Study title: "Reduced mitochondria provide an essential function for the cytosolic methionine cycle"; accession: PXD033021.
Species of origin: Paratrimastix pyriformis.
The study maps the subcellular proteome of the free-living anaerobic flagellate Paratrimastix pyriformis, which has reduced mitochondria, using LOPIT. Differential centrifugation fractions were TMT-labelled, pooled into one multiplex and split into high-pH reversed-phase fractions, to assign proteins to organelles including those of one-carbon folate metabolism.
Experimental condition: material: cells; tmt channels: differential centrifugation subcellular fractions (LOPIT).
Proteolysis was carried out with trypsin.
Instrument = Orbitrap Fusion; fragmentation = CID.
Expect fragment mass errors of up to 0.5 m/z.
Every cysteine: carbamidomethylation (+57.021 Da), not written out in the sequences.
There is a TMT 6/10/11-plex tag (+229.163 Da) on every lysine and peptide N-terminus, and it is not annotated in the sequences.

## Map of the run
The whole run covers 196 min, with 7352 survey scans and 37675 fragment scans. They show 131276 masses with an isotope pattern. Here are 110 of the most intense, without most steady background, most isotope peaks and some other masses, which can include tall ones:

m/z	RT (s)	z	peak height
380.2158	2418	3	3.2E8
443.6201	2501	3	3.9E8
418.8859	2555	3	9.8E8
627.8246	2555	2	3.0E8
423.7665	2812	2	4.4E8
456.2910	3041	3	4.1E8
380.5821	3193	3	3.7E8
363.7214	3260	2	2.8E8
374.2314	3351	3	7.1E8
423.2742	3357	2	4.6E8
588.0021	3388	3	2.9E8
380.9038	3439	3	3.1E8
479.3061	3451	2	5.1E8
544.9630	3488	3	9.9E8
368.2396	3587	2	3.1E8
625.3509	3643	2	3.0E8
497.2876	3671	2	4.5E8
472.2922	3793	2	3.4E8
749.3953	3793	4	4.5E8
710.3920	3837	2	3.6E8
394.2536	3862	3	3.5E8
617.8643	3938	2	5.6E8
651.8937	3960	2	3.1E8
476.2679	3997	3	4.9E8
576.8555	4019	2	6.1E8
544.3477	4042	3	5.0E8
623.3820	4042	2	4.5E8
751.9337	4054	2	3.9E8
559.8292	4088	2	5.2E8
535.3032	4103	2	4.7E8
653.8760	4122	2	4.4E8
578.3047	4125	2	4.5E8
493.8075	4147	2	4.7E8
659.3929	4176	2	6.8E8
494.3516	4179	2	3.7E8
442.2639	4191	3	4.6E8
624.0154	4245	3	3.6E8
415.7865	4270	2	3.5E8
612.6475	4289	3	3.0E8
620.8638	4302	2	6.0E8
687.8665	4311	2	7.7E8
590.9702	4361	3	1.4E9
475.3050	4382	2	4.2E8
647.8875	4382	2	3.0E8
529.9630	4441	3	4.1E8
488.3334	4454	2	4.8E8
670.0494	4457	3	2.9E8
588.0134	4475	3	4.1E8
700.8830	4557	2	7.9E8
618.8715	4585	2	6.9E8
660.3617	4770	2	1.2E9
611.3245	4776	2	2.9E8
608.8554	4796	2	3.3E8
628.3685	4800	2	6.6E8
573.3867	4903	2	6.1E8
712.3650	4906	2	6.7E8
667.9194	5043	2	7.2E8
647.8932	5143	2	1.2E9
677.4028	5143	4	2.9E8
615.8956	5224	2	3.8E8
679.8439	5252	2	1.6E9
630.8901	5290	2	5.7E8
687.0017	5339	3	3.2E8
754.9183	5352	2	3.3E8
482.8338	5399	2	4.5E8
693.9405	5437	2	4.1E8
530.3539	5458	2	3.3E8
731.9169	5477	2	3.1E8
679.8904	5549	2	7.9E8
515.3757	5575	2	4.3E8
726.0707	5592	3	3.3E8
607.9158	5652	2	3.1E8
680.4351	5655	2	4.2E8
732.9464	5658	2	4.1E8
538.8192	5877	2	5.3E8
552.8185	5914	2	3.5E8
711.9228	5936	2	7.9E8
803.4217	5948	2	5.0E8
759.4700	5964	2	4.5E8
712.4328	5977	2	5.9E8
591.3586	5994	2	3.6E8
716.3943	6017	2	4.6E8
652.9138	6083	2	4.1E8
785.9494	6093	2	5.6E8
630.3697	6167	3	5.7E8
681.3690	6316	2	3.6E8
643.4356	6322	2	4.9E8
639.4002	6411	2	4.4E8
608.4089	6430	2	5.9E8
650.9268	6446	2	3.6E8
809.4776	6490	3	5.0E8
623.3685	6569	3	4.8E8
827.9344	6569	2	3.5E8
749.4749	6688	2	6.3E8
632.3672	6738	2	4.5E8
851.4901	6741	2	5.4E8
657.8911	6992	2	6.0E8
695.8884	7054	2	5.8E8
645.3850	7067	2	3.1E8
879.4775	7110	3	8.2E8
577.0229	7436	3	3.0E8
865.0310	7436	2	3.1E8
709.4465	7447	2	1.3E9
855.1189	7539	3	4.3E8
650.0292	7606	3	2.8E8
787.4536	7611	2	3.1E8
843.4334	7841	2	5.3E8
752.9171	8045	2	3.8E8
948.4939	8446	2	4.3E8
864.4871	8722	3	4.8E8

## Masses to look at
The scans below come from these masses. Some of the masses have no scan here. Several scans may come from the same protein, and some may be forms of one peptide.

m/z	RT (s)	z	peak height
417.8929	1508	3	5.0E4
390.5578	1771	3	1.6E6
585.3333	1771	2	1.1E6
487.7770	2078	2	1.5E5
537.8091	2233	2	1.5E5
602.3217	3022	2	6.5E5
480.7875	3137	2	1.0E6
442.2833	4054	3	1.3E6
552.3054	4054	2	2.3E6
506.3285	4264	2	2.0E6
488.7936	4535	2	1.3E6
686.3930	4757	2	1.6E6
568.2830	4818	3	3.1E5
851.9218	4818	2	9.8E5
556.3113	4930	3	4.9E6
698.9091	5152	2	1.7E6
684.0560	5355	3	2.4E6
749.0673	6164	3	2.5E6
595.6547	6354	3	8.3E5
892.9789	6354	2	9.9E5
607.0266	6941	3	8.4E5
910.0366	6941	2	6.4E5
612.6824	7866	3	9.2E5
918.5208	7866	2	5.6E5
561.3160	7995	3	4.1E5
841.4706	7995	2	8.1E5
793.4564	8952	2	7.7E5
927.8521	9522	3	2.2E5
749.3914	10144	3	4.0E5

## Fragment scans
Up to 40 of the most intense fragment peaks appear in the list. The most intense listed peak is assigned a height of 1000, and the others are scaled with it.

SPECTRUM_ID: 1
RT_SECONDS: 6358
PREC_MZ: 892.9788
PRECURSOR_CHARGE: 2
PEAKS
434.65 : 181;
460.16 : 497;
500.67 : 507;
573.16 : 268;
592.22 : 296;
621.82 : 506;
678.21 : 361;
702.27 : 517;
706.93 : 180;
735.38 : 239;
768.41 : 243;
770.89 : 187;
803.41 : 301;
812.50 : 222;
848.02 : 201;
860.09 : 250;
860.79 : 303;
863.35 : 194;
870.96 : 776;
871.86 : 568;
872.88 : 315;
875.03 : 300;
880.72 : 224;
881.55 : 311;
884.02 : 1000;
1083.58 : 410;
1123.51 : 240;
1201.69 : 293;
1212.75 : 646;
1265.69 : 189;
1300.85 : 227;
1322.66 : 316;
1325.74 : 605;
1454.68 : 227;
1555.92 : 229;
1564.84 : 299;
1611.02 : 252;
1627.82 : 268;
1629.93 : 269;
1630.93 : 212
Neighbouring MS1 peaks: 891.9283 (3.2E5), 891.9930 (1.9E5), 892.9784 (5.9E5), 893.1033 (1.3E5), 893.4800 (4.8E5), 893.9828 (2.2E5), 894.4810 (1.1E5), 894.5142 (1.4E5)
Matches:
  TEIETTLTTVYER, firm, 99%
Assigned peaks:
m/z 460.16: b2+
m/z 573.16: b3+
m/z 702.27: b4+
m/z 768.41: y6+
m/z 803.41: b5+
m/z 863.35: y7-H2O+
m/z 881.55: y7+
m/z 884.02: precursor-H2O++
m/z 1083.58: y9+
m/z 1201.69: b9-H2O+
m/z 1212.75: y10+
m/z 1300.85: b10-H2O+
m/z 1325.74: y11+
m/z 1454.68: y12+
m/z 1611.02: b12+

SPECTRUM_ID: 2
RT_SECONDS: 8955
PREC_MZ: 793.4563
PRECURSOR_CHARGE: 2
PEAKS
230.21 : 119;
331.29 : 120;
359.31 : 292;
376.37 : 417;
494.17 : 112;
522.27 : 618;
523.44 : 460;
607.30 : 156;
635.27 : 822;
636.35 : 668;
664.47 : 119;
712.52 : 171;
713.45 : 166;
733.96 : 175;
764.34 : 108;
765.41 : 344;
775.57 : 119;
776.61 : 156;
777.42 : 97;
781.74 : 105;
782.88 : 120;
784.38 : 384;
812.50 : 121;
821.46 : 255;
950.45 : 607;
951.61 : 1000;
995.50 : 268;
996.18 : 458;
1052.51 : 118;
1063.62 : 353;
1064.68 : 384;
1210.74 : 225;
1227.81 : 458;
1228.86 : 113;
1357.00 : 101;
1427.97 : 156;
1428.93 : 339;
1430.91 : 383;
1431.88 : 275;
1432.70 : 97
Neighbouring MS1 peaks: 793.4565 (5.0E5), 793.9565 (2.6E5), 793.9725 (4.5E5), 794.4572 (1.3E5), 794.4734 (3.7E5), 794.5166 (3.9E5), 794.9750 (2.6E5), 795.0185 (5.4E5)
Matches:
  EYIWELFK, firm, 99%
Assigned peaks:
m/z 331.29: a1+
m/z 359.31: b1+
m/z 376.37: y1+
m/z 494.17: a2+
m/z 522.27: b2+
m/z 607.30: a3+
m/z 635.27: b3+
m/z 765.41: y4+
m/z 784.38: precursor-H2O++
m/z 821.46: b4+
m/z 950.45: b5+
m/z 951.61: y5+
m/z 1063.62: b6+
m/z 1064.68: y6+
m/z 1210.74: b7+
m/z 1227.81: y7+
m/z 1228.86: y7+ isotope

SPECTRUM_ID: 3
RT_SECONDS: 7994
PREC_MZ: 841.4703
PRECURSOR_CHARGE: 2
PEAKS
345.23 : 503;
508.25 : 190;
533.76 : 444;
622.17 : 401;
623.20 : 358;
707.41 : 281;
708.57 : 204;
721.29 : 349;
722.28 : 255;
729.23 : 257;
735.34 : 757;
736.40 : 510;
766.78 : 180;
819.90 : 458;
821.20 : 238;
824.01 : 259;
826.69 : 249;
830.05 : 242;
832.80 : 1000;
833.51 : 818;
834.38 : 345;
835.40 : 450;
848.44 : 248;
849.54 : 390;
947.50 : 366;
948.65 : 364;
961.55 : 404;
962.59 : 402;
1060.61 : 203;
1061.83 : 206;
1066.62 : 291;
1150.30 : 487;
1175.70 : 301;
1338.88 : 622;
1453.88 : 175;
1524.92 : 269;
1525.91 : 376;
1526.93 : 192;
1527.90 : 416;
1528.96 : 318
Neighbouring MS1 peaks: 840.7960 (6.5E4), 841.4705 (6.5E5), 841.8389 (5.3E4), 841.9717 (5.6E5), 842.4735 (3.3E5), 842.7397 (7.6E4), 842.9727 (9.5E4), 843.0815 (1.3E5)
Matches:
  DYNLILSSLTASR, firm, 99%
Assigned peaks:
m/z 345.23: b1+
m/z 508.25: b2+
m/z 622.17: b3+
m/z 707.41: a4+
m/z 721.29: y7+
m/z 735.34: b4+
m/z 832.80: precursor-H2O++
m/z 834.38: y8+
m/z 848.44: b5+
m/z 947.50: y9+
m/z 961.55: b6+
m/z 1060.61: y10+

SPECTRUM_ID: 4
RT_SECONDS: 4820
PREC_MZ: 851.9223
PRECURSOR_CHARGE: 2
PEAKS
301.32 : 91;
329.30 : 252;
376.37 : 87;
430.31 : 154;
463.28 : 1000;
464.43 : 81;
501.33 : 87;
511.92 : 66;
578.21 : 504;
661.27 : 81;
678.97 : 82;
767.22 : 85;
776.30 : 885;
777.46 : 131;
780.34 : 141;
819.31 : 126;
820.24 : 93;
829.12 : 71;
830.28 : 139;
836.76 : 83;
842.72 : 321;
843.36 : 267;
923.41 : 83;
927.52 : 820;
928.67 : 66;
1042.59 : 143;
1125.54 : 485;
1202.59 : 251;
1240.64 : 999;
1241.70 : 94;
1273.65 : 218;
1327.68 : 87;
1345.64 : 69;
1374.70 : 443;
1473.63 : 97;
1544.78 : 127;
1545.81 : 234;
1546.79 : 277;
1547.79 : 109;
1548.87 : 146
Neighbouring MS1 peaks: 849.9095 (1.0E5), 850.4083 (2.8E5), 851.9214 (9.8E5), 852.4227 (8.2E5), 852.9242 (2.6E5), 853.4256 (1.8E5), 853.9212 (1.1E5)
Matches:
  VTACDFSDDSK, firm, 99%
Assigned peaks:
m/z 301.32: a1+
m/z 329.30: b1+
m/z 376.37: y1+
m/z 430.31: b2+
m/z 463.28: y2+
m/z 501.33: b3+
m/z 578.21: y3+
m/z 661.27: b4+
m/z 678.97: y10-H2O++
m/z 776.30: b5+
m/z 777.46: b5+ isotope
m/z 780.34: y5+
m/z 842.72: precursor-H2O++
m/z 923.41: b6+
m/z 927.52: y6+
m/z 928.67: y6+ isotope
m/z 1042.59: y7+
m/z 1125.54: b8+
m/z 1202.59: y8+
m/z 1240.64: b9+
m/z 1241.70: b9+ isotope
m/z 1273.65: y9+
m/z 1327.68: b10+
m/z 1374.70: y10+

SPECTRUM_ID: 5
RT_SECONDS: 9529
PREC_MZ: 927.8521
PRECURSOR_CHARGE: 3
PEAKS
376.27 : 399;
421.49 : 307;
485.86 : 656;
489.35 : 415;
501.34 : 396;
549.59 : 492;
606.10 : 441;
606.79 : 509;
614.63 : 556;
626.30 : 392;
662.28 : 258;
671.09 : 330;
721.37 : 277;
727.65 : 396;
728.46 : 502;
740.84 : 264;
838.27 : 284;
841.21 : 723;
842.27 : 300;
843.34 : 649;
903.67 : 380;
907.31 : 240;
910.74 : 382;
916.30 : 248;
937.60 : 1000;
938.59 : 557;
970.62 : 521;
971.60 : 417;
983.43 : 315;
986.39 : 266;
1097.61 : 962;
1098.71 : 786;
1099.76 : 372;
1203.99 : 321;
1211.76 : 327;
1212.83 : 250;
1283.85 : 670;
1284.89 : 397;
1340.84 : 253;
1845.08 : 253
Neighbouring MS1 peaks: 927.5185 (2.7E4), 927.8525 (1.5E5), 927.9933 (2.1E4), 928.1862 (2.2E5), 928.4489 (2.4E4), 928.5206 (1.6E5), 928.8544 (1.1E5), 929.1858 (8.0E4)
Matches:
  SLAINLEQIESAWCPLTHLK, firm, 99%
Assigned peaks:
m/z 376.27: y1+
m/z 489.35: y2+
m/z 501.34: b3+
m/z 626.30: y3+
m/z 662.28: b10-H2O++ or b10-NH3++
m/z 671.09: b10++
m/z 721.37: y10++
m/z 727.65: y4+
m/z 728.46: b5+
m/z 740.84: b12-H2O++
m/z 843.34: b13++
m/z 937.60: y6+
m/z 938.59: y6+ isotope
m/z 970.62: b7+
m/z 1097.61: y7+
m/z 1203.99: b19++
m/z 1211.76: b9+
m/z 1212.83: b9+ isotope
m/z 1283.85: y8+
m/z 1284.89: y8+ isotope
m/z 1340.84: b10+
m/z 1845.08: b14+

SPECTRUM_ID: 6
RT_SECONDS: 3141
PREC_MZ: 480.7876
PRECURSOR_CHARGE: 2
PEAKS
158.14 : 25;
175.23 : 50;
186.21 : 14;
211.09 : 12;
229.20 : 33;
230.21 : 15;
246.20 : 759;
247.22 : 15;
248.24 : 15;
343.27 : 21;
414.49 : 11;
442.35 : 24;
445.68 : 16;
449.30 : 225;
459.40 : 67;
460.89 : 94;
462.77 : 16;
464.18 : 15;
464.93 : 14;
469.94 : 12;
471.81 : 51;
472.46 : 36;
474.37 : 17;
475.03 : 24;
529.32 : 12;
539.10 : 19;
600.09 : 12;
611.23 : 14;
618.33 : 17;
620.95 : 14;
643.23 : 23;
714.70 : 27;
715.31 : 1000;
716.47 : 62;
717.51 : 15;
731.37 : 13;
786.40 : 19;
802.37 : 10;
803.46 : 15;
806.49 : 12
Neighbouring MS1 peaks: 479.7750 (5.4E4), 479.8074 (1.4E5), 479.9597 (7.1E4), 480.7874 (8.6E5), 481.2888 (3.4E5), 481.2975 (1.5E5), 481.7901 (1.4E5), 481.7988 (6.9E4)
Matches:
  LVSADAR, fair, 80%
  anything else, speculative, 20%
Assigned peaks:
m/z 158.14: y1-NH3+
m/z 175.23: y1+
m/z 229.20: y2-NH3+
m/z 246.20: y2+
m/z 343.27: b1+
m/z 442.35: b2+
m/z 471.81: precursor-H2O++
m/z 715.31: b5+
m/z 716.47: b5+ isotope

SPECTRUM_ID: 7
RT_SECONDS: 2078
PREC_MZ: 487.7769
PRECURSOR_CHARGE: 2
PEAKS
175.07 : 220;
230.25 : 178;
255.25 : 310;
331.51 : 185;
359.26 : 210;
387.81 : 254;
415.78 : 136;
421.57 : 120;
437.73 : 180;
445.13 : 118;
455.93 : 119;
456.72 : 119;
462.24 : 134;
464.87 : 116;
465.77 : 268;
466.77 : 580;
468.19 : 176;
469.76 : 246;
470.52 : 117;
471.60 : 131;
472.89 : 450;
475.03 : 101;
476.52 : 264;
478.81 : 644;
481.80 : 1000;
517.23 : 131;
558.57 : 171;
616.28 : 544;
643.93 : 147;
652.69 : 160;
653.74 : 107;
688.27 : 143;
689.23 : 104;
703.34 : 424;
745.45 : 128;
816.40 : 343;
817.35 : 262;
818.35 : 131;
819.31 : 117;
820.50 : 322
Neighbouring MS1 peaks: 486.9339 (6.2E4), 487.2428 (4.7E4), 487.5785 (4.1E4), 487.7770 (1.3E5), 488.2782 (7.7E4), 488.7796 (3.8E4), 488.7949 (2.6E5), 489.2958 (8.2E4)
Matches:
  EGTVSPR, fair, 80%
  anything else, speculative, 20%
Assigned peaks:
m/z 175.07: y1+
m/z 359.26: b1+ or y3+
m/z 478.81: precursor-H2O++
m/z 517.23: b3+
m/z 616.28: y6+
m/z 703.34: b5+

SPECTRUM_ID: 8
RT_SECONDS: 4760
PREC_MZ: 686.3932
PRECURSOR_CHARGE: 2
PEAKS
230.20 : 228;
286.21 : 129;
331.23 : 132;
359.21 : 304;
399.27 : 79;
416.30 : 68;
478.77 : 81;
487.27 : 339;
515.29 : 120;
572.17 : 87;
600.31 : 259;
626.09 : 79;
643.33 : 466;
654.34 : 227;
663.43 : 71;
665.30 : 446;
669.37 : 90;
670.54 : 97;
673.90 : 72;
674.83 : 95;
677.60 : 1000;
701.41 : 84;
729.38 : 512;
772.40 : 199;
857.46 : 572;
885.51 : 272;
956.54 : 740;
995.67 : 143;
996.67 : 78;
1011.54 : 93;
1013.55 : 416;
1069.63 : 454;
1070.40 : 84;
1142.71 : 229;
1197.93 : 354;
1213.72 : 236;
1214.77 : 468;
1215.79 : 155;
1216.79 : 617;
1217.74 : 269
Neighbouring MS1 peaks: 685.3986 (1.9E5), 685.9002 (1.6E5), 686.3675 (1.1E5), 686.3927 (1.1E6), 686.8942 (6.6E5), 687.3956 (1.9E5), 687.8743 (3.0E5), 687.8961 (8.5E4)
Matches:
  EQLEQVIQR, firm, 99%
Assigned peaks:
m/z 286.21: y2-NH3+
m/z 331.23: a1+
m/z 359.21: b1+
m/z 399.27: y3-NH3+
m/z 416.30: y3+
m/z 487.27: b2+
m/z 515.29: y4+
m/z 600.31: b3+
m/z 643.33: y5+
m/z 677.60: precursor-H2O++
m/z 701.41: a4+
m/z 729.38: b4+
m/z 772.40: y6+
m/z 857.46: b5+
m/z 885.51: y7+
m/z 956.54: b6+
m/z 1013.55: y8+
m/z 1069.63: b7+

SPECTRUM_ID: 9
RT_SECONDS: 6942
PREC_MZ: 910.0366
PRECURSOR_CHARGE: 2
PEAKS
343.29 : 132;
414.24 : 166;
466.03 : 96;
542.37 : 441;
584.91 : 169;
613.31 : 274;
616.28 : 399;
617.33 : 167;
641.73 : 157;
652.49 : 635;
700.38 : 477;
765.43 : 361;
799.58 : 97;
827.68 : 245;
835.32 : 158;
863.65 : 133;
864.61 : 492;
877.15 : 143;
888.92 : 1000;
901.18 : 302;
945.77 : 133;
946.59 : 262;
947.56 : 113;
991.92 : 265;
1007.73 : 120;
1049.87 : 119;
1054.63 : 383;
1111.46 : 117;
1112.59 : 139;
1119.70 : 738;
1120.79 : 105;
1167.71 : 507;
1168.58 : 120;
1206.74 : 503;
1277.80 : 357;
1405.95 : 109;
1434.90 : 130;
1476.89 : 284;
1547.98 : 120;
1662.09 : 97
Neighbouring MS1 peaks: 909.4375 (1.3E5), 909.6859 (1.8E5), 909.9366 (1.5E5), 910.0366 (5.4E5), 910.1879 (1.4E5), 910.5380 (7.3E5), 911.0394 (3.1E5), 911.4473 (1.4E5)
Matches:
  LAQASPQEIPGILPR, firm, 99%
Assigned peaks:
m/z 343.29: b1+
m/z 414.24: b2+
m/z 542.37: b3+
m/z 613.31: b4+
m/z 652.49: y6+
m/z 700.38: b5+
m/z 765.43: y7+
m/z 901.18: precursor-H2O++
m/z 1054.63: b8+
m/z 1119.70: y10+
m/z 1120.79: y10+ isotope
m/z 1167.71: b9+
m/z 1168.58: b9+ isotope
m/z 1206.74: y11+
m/z 1277.80: y12+
m/z 1405.95: y13+
m/z 1434.90: b12+
m/z 1476.89: y14+
m/z 1547.98: b13+

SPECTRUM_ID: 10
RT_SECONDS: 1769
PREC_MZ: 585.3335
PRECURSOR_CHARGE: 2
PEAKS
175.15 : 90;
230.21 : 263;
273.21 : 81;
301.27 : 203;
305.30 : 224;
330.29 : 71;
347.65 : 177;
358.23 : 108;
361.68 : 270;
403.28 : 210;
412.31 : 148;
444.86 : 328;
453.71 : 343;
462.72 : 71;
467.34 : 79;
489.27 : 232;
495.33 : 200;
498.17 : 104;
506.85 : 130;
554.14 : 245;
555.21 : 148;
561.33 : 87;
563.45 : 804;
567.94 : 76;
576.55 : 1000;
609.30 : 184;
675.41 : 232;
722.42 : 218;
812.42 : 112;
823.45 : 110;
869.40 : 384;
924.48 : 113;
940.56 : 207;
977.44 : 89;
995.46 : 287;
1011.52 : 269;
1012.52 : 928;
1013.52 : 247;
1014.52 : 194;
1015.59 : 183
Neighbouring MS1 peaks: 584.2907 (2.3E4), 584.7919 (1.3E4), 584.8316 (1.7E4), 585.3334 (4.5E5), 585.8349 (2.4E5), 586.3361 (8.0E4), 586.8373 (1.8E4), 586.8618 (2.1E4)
Matches:
  AGHNLTTAR, firm, 99%
Assigned peaks:
m/z 175.15: y1+
m/z 273.21: a1+
m/z 301.27: b1+
m/z 305.30: b4++
m/z 358.23: b2+
m/z 361.68: b5++
m/z 412.31: b6++
m/z 462.72: b7++
m/z 467.34: a3+
m/z 495.33: b3+
m/z 561.33: y5+
m/z 576.55: precursor-H2O++
m/z 609.30: b4+
m/z 675.41: y6+
m/z 722.42: b5+
m/z 812.42: y7+
m/z 823.45: b6+
m/z 869.40: y8+
m/z 924.48: b7+
m/z 995.46: b8+

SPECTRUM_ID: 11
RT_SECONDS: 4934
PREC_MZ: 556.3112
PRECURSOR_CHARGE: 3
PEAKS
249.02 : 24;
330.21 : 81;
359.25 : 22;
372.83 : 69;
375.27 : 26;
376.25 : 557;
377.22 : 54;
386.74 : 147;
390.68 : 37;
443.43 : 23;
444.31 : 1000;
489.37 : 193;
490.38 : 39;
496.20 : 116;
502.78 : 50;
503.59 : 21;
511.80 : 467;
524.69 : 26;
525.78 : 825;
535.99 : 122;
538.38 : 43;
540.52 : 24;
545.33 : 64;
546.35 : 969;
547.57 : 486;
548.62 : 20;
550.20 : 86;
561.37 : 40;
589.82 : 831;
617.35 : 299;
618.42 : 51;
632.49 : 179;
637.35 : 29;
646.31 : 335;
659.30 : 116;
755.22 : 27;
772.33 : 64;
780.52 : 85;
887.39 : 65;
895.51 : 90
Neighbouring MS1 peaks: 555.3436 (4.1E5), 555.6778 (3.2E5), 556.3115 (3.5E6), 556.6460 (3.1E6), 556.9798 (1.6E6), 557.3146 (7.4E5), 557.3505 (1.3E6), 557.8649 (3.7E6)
Matches:
  EHYIDYAGLK, firm, 99%
Assigned peaks:
m/z 330.21: b3++
m/z 376.25: y1+
m/z 377.22: y1+ isotope
m/z 386.74: b4++
m/z 390.68: y5++
m/z 444.31: b5++
m/z 489.37: y2+
m/z 490.38: y2+ isotope
m/z 496.20: b2+
m/z 525.78: b6++
m/z 546.35: y3+
m/z 550.20: precursor-H2O+++
m/z 561.37: b7++
m/z 589.82: b8++
m/z 617.35: y4+
m/z 618.42: y4+ isotope
m/z 637.35: b9-H2O++
m/z 646.31: b9++
m/z 659.30: b3+
m/z 772.33: b4+
m/z 780.52: y5+
m/z 887.39: b5+
m/z 895.51: y6+

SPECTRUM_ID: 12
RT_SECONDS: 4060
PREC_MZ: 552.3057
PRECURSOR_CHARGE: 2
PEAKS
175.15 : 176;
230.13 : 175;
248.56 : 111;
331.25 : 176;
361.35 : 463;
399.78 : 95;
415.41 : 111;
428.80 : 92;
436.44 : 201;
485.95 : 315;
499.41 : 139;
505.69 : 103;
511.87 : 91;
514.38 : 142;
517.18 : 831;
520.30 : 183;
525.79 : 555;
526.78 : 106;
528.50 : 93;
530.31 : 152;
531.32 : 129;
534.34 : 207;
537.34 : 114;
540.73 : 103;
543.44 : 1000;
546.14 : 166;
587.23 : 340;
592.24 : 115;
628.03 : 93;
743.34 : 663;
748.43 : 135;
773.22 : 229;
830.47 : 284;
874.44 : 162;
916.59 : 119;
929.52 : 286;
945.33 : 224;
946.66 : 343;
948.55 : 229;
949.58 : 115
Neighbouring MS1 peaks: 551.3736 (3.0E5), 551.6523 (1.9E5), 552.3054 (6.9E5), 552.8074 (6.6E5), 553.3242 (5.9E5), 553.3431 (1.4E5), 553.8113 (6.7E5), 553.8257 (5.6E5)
Matches:
  TWPESVR, firm, 98%
Assigned peaks:
m/z 175.15: y1+
m/z 331.25: b1+
m/z 361.35: y3+
m/z 499.41: b2-H2O+
m/z 517.18: b2+
m/z 543.44: precursor-H2O++
m/z 587.23: y5+
m/z 743.34: b4+
m/z 773.22: y6+
m/z 830.47: b5+
m/z 929.52: b6+

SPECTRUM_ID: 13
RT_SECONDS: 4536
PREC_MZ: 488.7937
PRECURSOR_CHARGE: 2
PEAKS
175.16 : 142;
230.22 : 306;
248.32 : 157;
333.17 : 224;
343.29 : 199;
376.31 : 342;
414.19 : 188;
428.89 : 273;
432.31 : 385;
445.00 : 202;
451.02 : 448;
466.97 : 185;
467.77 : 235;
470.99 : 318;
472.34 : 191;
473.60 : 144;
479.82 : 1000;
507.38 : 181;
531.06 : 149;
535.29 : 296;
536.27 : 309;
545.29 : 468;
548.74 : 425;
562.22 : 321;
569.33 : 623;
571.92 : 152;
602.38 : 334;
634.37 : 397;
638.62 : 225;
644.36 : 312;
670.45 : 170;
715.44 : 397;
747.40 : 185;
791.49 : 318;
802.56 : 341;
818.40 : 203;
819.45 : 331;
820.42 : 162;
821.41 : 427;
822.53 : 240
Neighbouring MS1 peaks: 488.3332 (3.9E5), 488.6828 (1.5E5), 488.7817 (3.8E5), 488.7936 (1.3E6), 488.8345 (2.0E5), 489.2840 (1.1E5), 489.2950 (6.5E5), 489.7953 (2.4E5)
Matches:
  IAMGLSR, firm, 99%
Assigned peaks:
m/z 175.16: y1+
m/z 343.29: b1+
m/z 414.19: b2+ or y4-H2O+
m/z 432.31: y4+
m/z 479.82: precursor-H2O++
m/z 545.29: b3+
m/z 602.38: b4+
m/z 634.37: y6+
m/z 715.44: b5+
m/z 802.56: b6+

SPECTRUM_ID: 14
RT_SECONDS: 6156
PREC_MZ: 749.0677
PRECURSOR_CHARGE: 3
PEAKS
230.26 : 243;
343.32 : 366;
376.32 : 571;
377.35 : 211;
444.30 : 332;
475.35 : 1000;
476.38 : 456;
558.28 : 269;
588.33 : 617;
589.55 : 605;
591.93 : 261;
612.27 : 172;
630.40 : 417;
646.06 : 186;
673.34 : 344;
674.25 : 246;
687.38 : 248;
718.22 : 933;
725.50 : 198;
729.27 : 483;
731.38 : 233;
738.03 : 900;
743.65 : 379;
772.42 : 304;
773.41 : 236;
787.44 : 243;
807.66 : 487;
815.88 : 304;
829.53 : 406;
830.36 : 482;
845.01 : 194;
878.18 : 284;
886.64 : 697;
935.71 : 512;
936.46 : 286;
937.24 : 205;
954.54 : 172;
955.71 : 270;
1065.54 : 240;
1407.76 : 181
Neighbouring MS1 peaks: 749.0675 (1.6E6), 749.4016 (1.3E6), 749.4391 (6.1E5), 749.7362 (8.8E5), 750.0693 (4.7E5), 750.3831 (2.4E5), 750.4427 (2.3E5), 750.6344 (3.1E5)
Matches:
  GGVDDVYENIDNHLVK, firm, 99%
Assigned peaks:
m/z 376.32: y1+
m/z 475.35: y2+
m/z 558.28: b4+
m/z 588.33: y3+
m/z 673.34: b5+
m/z 725.50: y4+
m/z 772.42: b6+
m/z 829.53: b13++
m/z 935.71: b15++
m/z 936.46: y6-H2O+
m/z 954.54: y6+

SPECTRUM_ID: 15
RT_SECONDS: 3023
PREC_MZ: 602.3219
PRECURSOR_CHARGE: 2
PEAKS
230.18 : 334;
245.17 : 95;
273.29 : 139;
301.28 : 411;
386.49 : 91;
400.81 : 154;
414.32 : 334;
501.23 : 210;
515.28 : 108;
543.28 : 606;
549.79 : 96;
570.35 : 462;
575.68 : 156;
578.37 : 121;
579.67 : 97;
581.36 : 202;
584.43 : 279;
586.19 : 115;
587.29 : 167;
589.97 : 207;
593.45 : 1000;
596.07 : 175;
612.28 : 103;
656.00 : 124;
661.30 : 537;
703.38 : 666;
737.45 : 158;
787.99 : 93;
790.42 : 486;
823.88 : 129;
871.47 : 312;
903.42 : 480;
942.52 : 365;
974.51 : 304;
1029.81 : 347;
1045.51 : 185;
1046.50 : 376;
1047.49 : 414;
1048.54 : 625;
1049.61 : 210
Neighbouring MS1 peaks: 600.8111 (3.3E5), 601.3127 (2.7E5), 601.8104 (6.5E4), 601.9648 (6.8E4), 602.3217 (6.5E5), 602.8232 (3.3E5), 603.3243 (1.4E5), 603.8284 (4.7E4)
Matches:
  AIECPAASR, firm, 99%
Assigned peaks:
m/z 245.17: y2-NH3+
m/z 273.29: a1+
m/z 301.28: b1+
m/z 414.32: b2+
m/z 501.23: y5+
m/z 515.28: a3+
m/z 543.28: b3+
m/z 593.45: precursor-H2O++
m/z 661.30: y6+
m/z 703.38: b4+
m/z 790.42: y7+
m/z 871.47: b6+
m/z 903.42: y8+
m/z 942.52: b7+

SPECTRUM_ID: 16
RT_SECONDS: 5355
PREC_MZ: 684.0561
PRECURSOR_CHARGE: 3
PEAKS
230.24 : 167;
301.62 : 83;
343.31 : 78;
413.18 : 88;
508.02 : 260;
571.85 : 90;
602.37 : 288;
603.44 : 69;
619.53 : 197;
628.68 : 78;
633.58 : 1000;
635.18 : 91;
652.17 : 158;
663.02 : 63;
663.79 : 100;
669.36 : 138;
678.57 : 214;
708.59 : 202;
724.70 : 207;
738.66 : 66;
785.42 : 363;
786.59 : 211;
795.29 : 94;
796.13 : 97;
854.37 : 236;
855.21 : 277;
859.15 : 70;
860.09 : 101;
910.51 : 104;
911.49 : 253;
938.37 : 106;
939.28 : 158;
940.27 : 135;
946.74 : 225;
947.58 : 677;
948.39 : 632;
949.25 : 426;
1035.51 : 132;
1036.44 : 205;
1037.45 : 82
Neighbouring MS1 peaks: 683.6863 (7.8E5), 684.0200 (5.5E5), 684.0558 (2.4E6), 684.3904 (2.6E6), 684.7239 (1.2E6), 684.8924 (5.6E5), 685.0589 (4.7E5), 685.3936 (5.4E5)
Matches:
  IYECLKPLNQTGR, firm, 99%
Assigned peaks:
m/z 343.31: b1+
m/z 571.85: y8++
m/z 619.53: y9-H2O++
m/z 628.68: y9++
m/z 633.58: b6++
m/z 635.18: b3+
m/z 708.59: y10++
m/z 738.66: b8++
m/z 785.42: y7+
m/z 786.59: y7+ isotope
m/z 795.29: b4+ or b9++
m/z 854.37: y12++
m/z 910.51: b11++
m/z 938.37: b12++

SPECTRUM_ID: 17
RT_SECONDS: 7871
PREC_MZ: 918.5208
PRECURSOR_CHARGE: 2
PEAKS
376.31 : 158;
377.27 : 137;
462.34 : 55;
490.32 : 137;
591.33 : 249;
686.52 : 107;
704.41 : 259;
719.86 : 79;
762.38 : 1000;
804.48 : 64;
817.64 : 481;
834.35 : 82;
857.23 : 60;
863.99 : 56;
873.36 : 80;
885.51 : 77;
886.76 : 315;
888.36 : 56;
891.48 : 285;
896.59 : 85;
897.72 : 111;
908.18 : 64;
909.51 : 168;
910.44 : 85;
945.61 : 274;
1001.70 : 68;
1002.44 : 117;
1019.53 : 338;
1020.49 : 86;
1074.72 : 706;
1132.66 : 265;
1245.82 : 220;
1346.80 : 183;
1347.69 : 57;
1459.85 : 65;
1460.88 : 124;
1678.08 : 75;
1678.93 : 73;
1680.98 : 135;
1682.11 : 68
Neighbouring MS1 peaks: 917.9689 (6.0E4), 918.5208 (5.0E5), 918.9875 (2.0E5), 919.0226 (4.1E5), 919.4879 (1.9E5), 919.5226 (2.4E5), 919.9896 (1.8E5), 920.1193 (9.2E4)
Matches:
  FLTLLQEPCEK, firm, 99%
Assigned peaks:
m/z 376.31: y1+
m/z 377.27: b1+
m/z 462.34: a2+
m/z 490.32: b2+
m/z 591.33: b3+
m/z 686.52: b4-H2O+
m/z 704.41: b4+
m/z 762.38: y4+
m/z 817.64: b5+
m/z 891.48: y5+
m/z 909.51: precursor-H2O++
m/z 945.61: b6+
m/z 1001.70: y6-H2O+
m/z 1002.44: y6-NH3+
m/z 1019.53: y6+
m/z 1020.49: y6+ isotope
m/z 1074.72: b7+
m/z 1132.66: y7+
m/z 1245.82: y8+
m/z 1346.80: y9+
m/z 1347.69: y9+ isotope
m/z 1459.85: y10+
m/z 1460.88: b10+

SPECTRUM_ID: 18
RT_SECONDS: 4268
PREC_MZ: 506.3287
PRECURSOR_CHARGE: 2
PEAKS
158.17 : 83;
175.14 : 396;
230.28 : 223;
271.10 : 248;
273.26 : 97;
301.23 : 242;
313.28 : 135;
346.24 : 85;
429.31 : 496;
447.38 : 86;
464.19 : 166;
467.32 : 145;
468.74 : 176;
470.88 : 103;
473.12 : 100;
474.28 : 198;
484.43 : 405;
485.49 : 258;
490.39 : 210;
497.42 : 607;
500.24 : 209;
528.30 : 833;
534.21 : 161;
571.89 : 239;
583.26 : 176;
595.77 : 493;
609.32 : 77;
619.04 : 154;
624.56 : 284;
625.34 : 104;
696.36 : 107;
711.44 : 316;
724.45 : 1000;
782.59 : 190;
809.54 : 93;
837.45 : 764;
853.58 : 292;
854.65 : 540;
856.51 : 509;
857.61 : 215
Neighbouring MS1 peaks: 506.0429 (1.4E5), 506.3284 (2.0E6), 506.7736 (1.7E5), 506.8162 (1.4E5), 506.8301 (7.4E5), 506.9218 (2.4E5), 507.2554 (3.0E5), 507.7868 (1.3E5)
Matches:
  AQVPVLR, firm, 99%
Assigned peaks:
m/z 158.17: y1-NH3+
m/z 175.14: y1+
m/z 271.10: y2-NH3+
m/z 273.26: a1+
m/z 301.23: b1+
m/z 429.31: b2+
m/z 467.32: y4-NH3+
m/z 484.43: y4+
m/z 497.42: precursor-H2O++
m/z 500.24: a3+
m/z 528.30: b3+
m/z 583.26: y5+
m/z 711.44: y6+
m/z 724.45: b5+
m/z 809.54: a6+
m/z 837.45: b6+

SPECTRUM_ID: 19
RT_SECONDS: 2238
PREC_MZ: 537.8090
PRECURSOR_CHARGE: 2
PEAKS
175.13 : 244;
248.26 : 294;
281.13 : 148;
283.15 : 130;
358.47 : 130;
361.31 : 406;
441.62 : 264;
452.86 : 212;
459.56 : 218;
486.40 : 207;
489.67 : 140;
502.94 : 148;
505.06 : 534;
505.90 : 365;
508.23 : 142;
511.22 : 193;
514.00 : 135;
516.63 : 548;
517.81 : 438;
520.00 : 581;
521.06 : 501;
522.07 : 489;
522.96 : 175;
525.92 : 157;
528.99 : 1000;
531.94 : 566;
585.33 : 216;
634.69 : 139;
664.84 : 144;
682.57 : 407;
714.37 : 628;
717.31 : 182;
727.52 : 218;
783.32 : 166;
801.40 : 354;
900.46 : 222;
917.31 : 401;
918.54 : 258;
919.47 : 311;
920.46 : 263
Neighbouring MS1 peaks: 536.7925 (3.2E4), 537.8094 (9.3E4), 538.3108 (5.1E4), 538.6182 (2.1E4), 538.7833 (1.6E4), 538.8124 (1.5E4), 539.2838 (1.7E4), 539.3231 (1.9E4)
Matches:
  QQVESVR, fair, 75%
  anything else, speculative, 25%
Assigned peaks:
m/z 175.13: y1+
m/z 361.31: y3+
m/z 486.40: b2+
m/z 528.99: precursor-H2O++
m/z 585.33: b3+
m/z 714.37: b4+
m/z 717.31: y6+
m/z 783.32: b5-H2O+
m/z 801.40: b5+
m/z 900.46: b6+

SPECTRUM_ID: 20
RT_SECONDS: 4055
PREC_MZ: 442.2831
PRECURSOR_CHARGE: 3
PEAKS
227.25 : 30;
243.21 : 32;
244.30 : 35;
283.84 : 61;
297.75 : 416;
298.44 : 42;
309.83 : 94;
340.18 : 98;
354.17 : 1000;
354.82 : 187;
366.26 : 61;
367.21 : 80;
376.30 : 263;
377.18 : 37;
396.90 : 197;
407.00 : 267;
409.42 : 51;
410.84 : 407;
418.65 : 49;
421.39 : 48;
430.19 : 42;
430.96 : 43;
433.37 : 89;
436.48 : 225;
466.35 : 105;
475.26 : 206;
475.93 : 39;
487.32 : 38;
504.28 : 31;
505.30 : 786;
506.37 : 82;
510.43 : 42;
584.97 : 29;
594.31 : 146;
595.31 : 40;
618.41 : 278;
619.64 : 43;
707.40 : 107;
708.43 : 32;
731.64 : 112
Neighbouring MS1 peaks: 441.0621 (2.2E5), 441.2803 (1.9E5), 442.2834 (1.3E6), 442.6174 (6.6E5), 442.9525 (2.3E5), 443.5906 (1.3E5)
Matches:
  HVQLLEK, firm, 99%
Assigned peaks:
m/z 297.75: b3++
m/z 309.83: y3++
m/z 354.17: b4++
m/z 366.26: y4++
m/z 367.21: b1+
m/z 376.30: y1+
m/z 377.18: y1+ isotope
m/z 410.84: b5++
m/z 430.19: y5++
m/z 436.48: precursor-H2O+++
m/z 466.35: b2+ or b6-H2O++
m/z 475.26: b6++
m/z 487.32: y2-H2O+
m/z 505.30: y2+
m/z 506.37: y2+ isotope
m/z 594.31: b3+
m/z 595.31: b3+ isotope
m/z 618.41: y3+
m/z 707.40: b4+
m/z 708.43: b4+ isotope

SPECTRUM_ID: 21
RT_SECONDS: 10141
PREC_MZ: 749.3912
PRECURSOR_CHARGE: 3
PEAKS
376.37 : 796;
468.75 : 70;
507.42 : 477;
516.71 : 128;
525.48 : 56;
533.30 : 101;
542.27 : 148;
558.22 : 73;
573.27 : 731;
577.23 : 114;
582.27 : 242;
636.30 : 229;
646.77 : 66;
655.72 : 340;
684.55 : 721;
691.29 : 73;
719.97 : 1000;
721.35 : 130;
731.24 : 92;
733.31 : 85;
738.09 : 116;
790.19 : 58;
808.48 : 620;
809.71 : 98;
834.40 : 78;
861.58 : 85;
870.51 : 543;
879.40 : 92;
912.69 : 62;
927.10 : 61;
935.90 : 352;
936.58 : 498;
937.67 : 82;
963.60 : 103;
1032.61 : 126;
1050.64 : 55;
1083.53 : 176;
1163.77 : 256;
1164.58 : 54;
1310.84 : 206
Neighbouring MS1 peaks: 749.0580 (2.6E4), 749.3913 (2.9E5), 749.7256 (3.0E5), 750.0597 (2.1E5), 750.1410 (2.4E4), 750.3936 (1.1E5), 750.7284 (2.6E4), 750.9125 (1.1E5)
Matches:
  AWAYLESIFGAGDEMK, firm, 99%
Assigned peaks:
m/z 376.37: y1+
m/z 468.75: y7++
m/z 507.42: y2+
m/z 533.30: y8-H2O++
m/z 542.27: y8++
m/z 573.27: b8-H2O++
m/z 582.27: b8++
m/z 636.30: y3+
m/z 655.72: b9++
m/z 684.55: b10++
m/z 719.97: b11++
m/z 721.35: b4+
m/z 808.48: y5+
m/z 861.58: b14-H2O++ or y6-H2O+
m/z 870.51: b14++
m/z 879.40: y6+
m/z 927.10: b15-H2O++
m/z 935.90: b15++
m/z 936.58: y7+
m/z 937.67: y7+ isotope
m/z 963.60: b6+
m/z 1032.61: b7-H2O+
m/z 1050.64: b7+
m/z 1083.53: y8+
m/z 1163.77: b8+
m/z 1164.58: b8+ isotope
m/z 1310.84: b9+

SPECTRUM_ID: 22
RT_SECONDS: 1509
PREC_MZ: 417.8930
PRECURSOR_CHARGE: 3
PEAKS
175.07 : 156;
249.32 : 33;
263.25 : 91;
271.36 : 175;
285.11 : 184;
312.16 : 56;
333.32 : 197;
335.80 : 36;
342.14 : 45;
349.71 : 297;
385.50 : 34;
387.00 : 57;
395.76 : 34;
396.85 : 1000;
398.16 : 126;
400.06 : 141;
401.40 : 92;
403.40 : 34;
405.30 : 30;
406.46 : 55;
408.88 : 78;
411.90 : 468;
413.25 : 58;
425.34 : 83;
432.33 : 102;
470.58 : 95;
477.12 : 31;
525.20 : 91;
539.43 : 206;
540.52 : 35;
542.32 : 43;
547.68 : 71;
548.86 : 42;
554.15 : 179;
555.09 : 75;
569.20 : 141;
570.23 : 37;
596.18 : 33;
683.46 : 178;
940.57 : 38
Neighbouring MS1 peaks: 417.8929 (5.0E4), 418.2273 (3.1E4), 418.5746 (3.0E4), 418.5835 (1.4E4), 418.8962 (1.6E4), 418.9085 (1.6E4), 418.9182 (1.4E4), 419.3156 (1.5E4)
Matches:
  TTHEELHR, firm, 99%
Assigned peaks:
m/z 175.07: y1+
m/z 285.11: b3++
m/z 312.16: y2+
m/z 333.32: y5-H2O++
m/z 342.14: y5++
m/z 349.71: b4++
m/z 405.30: b5-H2O++
m/z 411.90: precursor-H2O+++
m/z 425.34: y3+
m/z 432.33: b2+
m/z 470.58: b6++
m/z 539.43: b7++
m/z 554.15: y4+
m/z 555.09: y4+ isotope
m/z 569.20: b3+
m/z 570.23: b3+ isotope
m/z 683.46: y5+
m/z 940.57: b6+

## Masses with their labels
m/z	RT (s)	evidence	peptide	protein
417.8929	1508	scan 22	TTHEELHR	Divalent Anion:Na+ Symporter (A0ABQ8UK20)
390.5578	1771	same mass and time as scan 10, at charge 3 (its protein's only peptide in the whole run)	AGHNLTTAR	SH3 domain-containing protein (A0ABQ8UNQ7) (rests on one peptide)
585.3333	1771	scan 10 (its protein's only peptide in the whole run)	AGHNLTTAR	SH3 domain-containing protein (A0ABQ8UNQ7) (rests on one peptide)
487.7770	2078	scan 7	EGTVSPR (uncertain)	Uncharacterized protein (A0ABQ8UD36), if the peptide is right
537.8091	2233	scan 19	QQVESVR (uncertain)	WD40 repeat (A0ABQ8UCV6), if the peptide is right
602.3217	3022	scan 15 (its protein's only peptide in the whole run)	AIECPAASR	Pyrophosphatase PpaX (A0ABQ8ULS0) (rests on one peptide)
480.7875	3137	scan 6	LVSADAR (uncertain)	Dynein heavy chain 2 (A0ABQ8UCZ1), if the peptide is right
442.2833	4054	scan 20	HVQLLEK	Dynein heavy chain 2 (A0ABQ8UCZ1)
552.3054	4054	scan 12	TWPESVR	Dynein heavy chain 2 (A0ABQ8UCZ1)
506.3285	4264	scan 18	AQVPVLR	Dynein heavy chain 2 (A0ABQ8UCZ1)
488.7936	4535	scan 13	IAMGLSR	Dynein heavy chain 2 (A0ABQ8UCZ1)
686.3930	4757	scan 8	EQLEQVIQR	Dynein heavy chain 2 (A0ABQ8UCZ1)
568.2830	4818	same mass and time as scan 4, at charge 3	VTACDFSDDSK	WD40 repeat (A0ABQ8UCV6)
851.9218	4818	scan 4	VTACDFSDDSK	WD40 repeat (A0ABQ8UCV6)
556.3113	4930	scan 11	EHYIDYAGLK	Divalent Anion:Na+ Symporter (A0ABQ8UK20)
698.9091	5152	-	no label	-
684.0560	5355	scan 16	IYECLKPLNQTGR	Dynein heavy chain 2 (A0ABQ8UCZ1)
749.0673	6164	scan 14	GGVDDVYENIDNHLVK	Dynein heavy chain 2 (A0ABQ8UCZ1)
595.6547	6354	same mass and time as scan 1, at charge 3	TEIETTLTTVYER	Dynein heavy chain 2 (A0ABQ8UCZ1)
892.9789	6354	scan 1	TEIETTLTTVYER	Dynein heavy chain 2 (A0ABQ8UCZ1)
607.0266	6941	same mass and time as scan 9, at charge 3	LAQASPQEIPGILPR	Dynein heavy chain 2 (A0ABQ8UCZ1)
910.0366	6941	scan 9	LAQASPQEIPGILPR	Dynein heavy chain 2 (A0ABQ8UCZ1)
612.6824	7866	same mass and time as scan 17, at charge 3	FLTLLQEPCEK	Dynein heavy chain 2 (A0ABQ8UCZ1)
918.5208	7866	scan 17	FLTLLQEPCEK	Dynein heavy chain 2 (A0ABQ8UCZ1)
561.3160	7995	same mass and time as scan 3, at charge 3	DYNLILSSLTASR	Dynein heavy chain 2 (A0ABQ8UCZ1)
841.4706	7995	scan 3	DYNLILSSLTASR	Dynein heavy chain 2 (A0ABQ8UCZ1)
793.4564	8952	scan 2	EYIWELFK	Dynein heavy chain 2 (A0ABQ8UCZ1)
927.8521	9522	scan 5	SLAINLEQIESAWCPLTHLK	Uncharacterized protein (A0ABQ8UD36)
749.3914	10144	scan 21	AWAYLESIFGAGDEMK	Dynein heavy chain 2 (A0ABQ8UCZ1)

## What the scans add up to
- Scans 1, 2, 3, 8, 9, 12, 13, 14, 16, 17, 18, 20 and 21: 13 peptides of Dynein heavy chain 2 (PAPYR_7518, A0ABQ8UCZ1). These scans cover residues 47-53, 198-223, 478-485, 707-719, 749-755, 902-914, 1267-1275, 1335-1341, 1698-1713, 1753-1768, 1933-1945 and 2621-2627 of its 3823 residues. Scan 6 may belong here too.
- Scans 11 and 22: 2 peptides of Divalent Anion:Na+ Symporter (PAPYR_5273, A0ABQ8UK20). These scans cover residues 32-41 and 225-232 of its 1033 residues.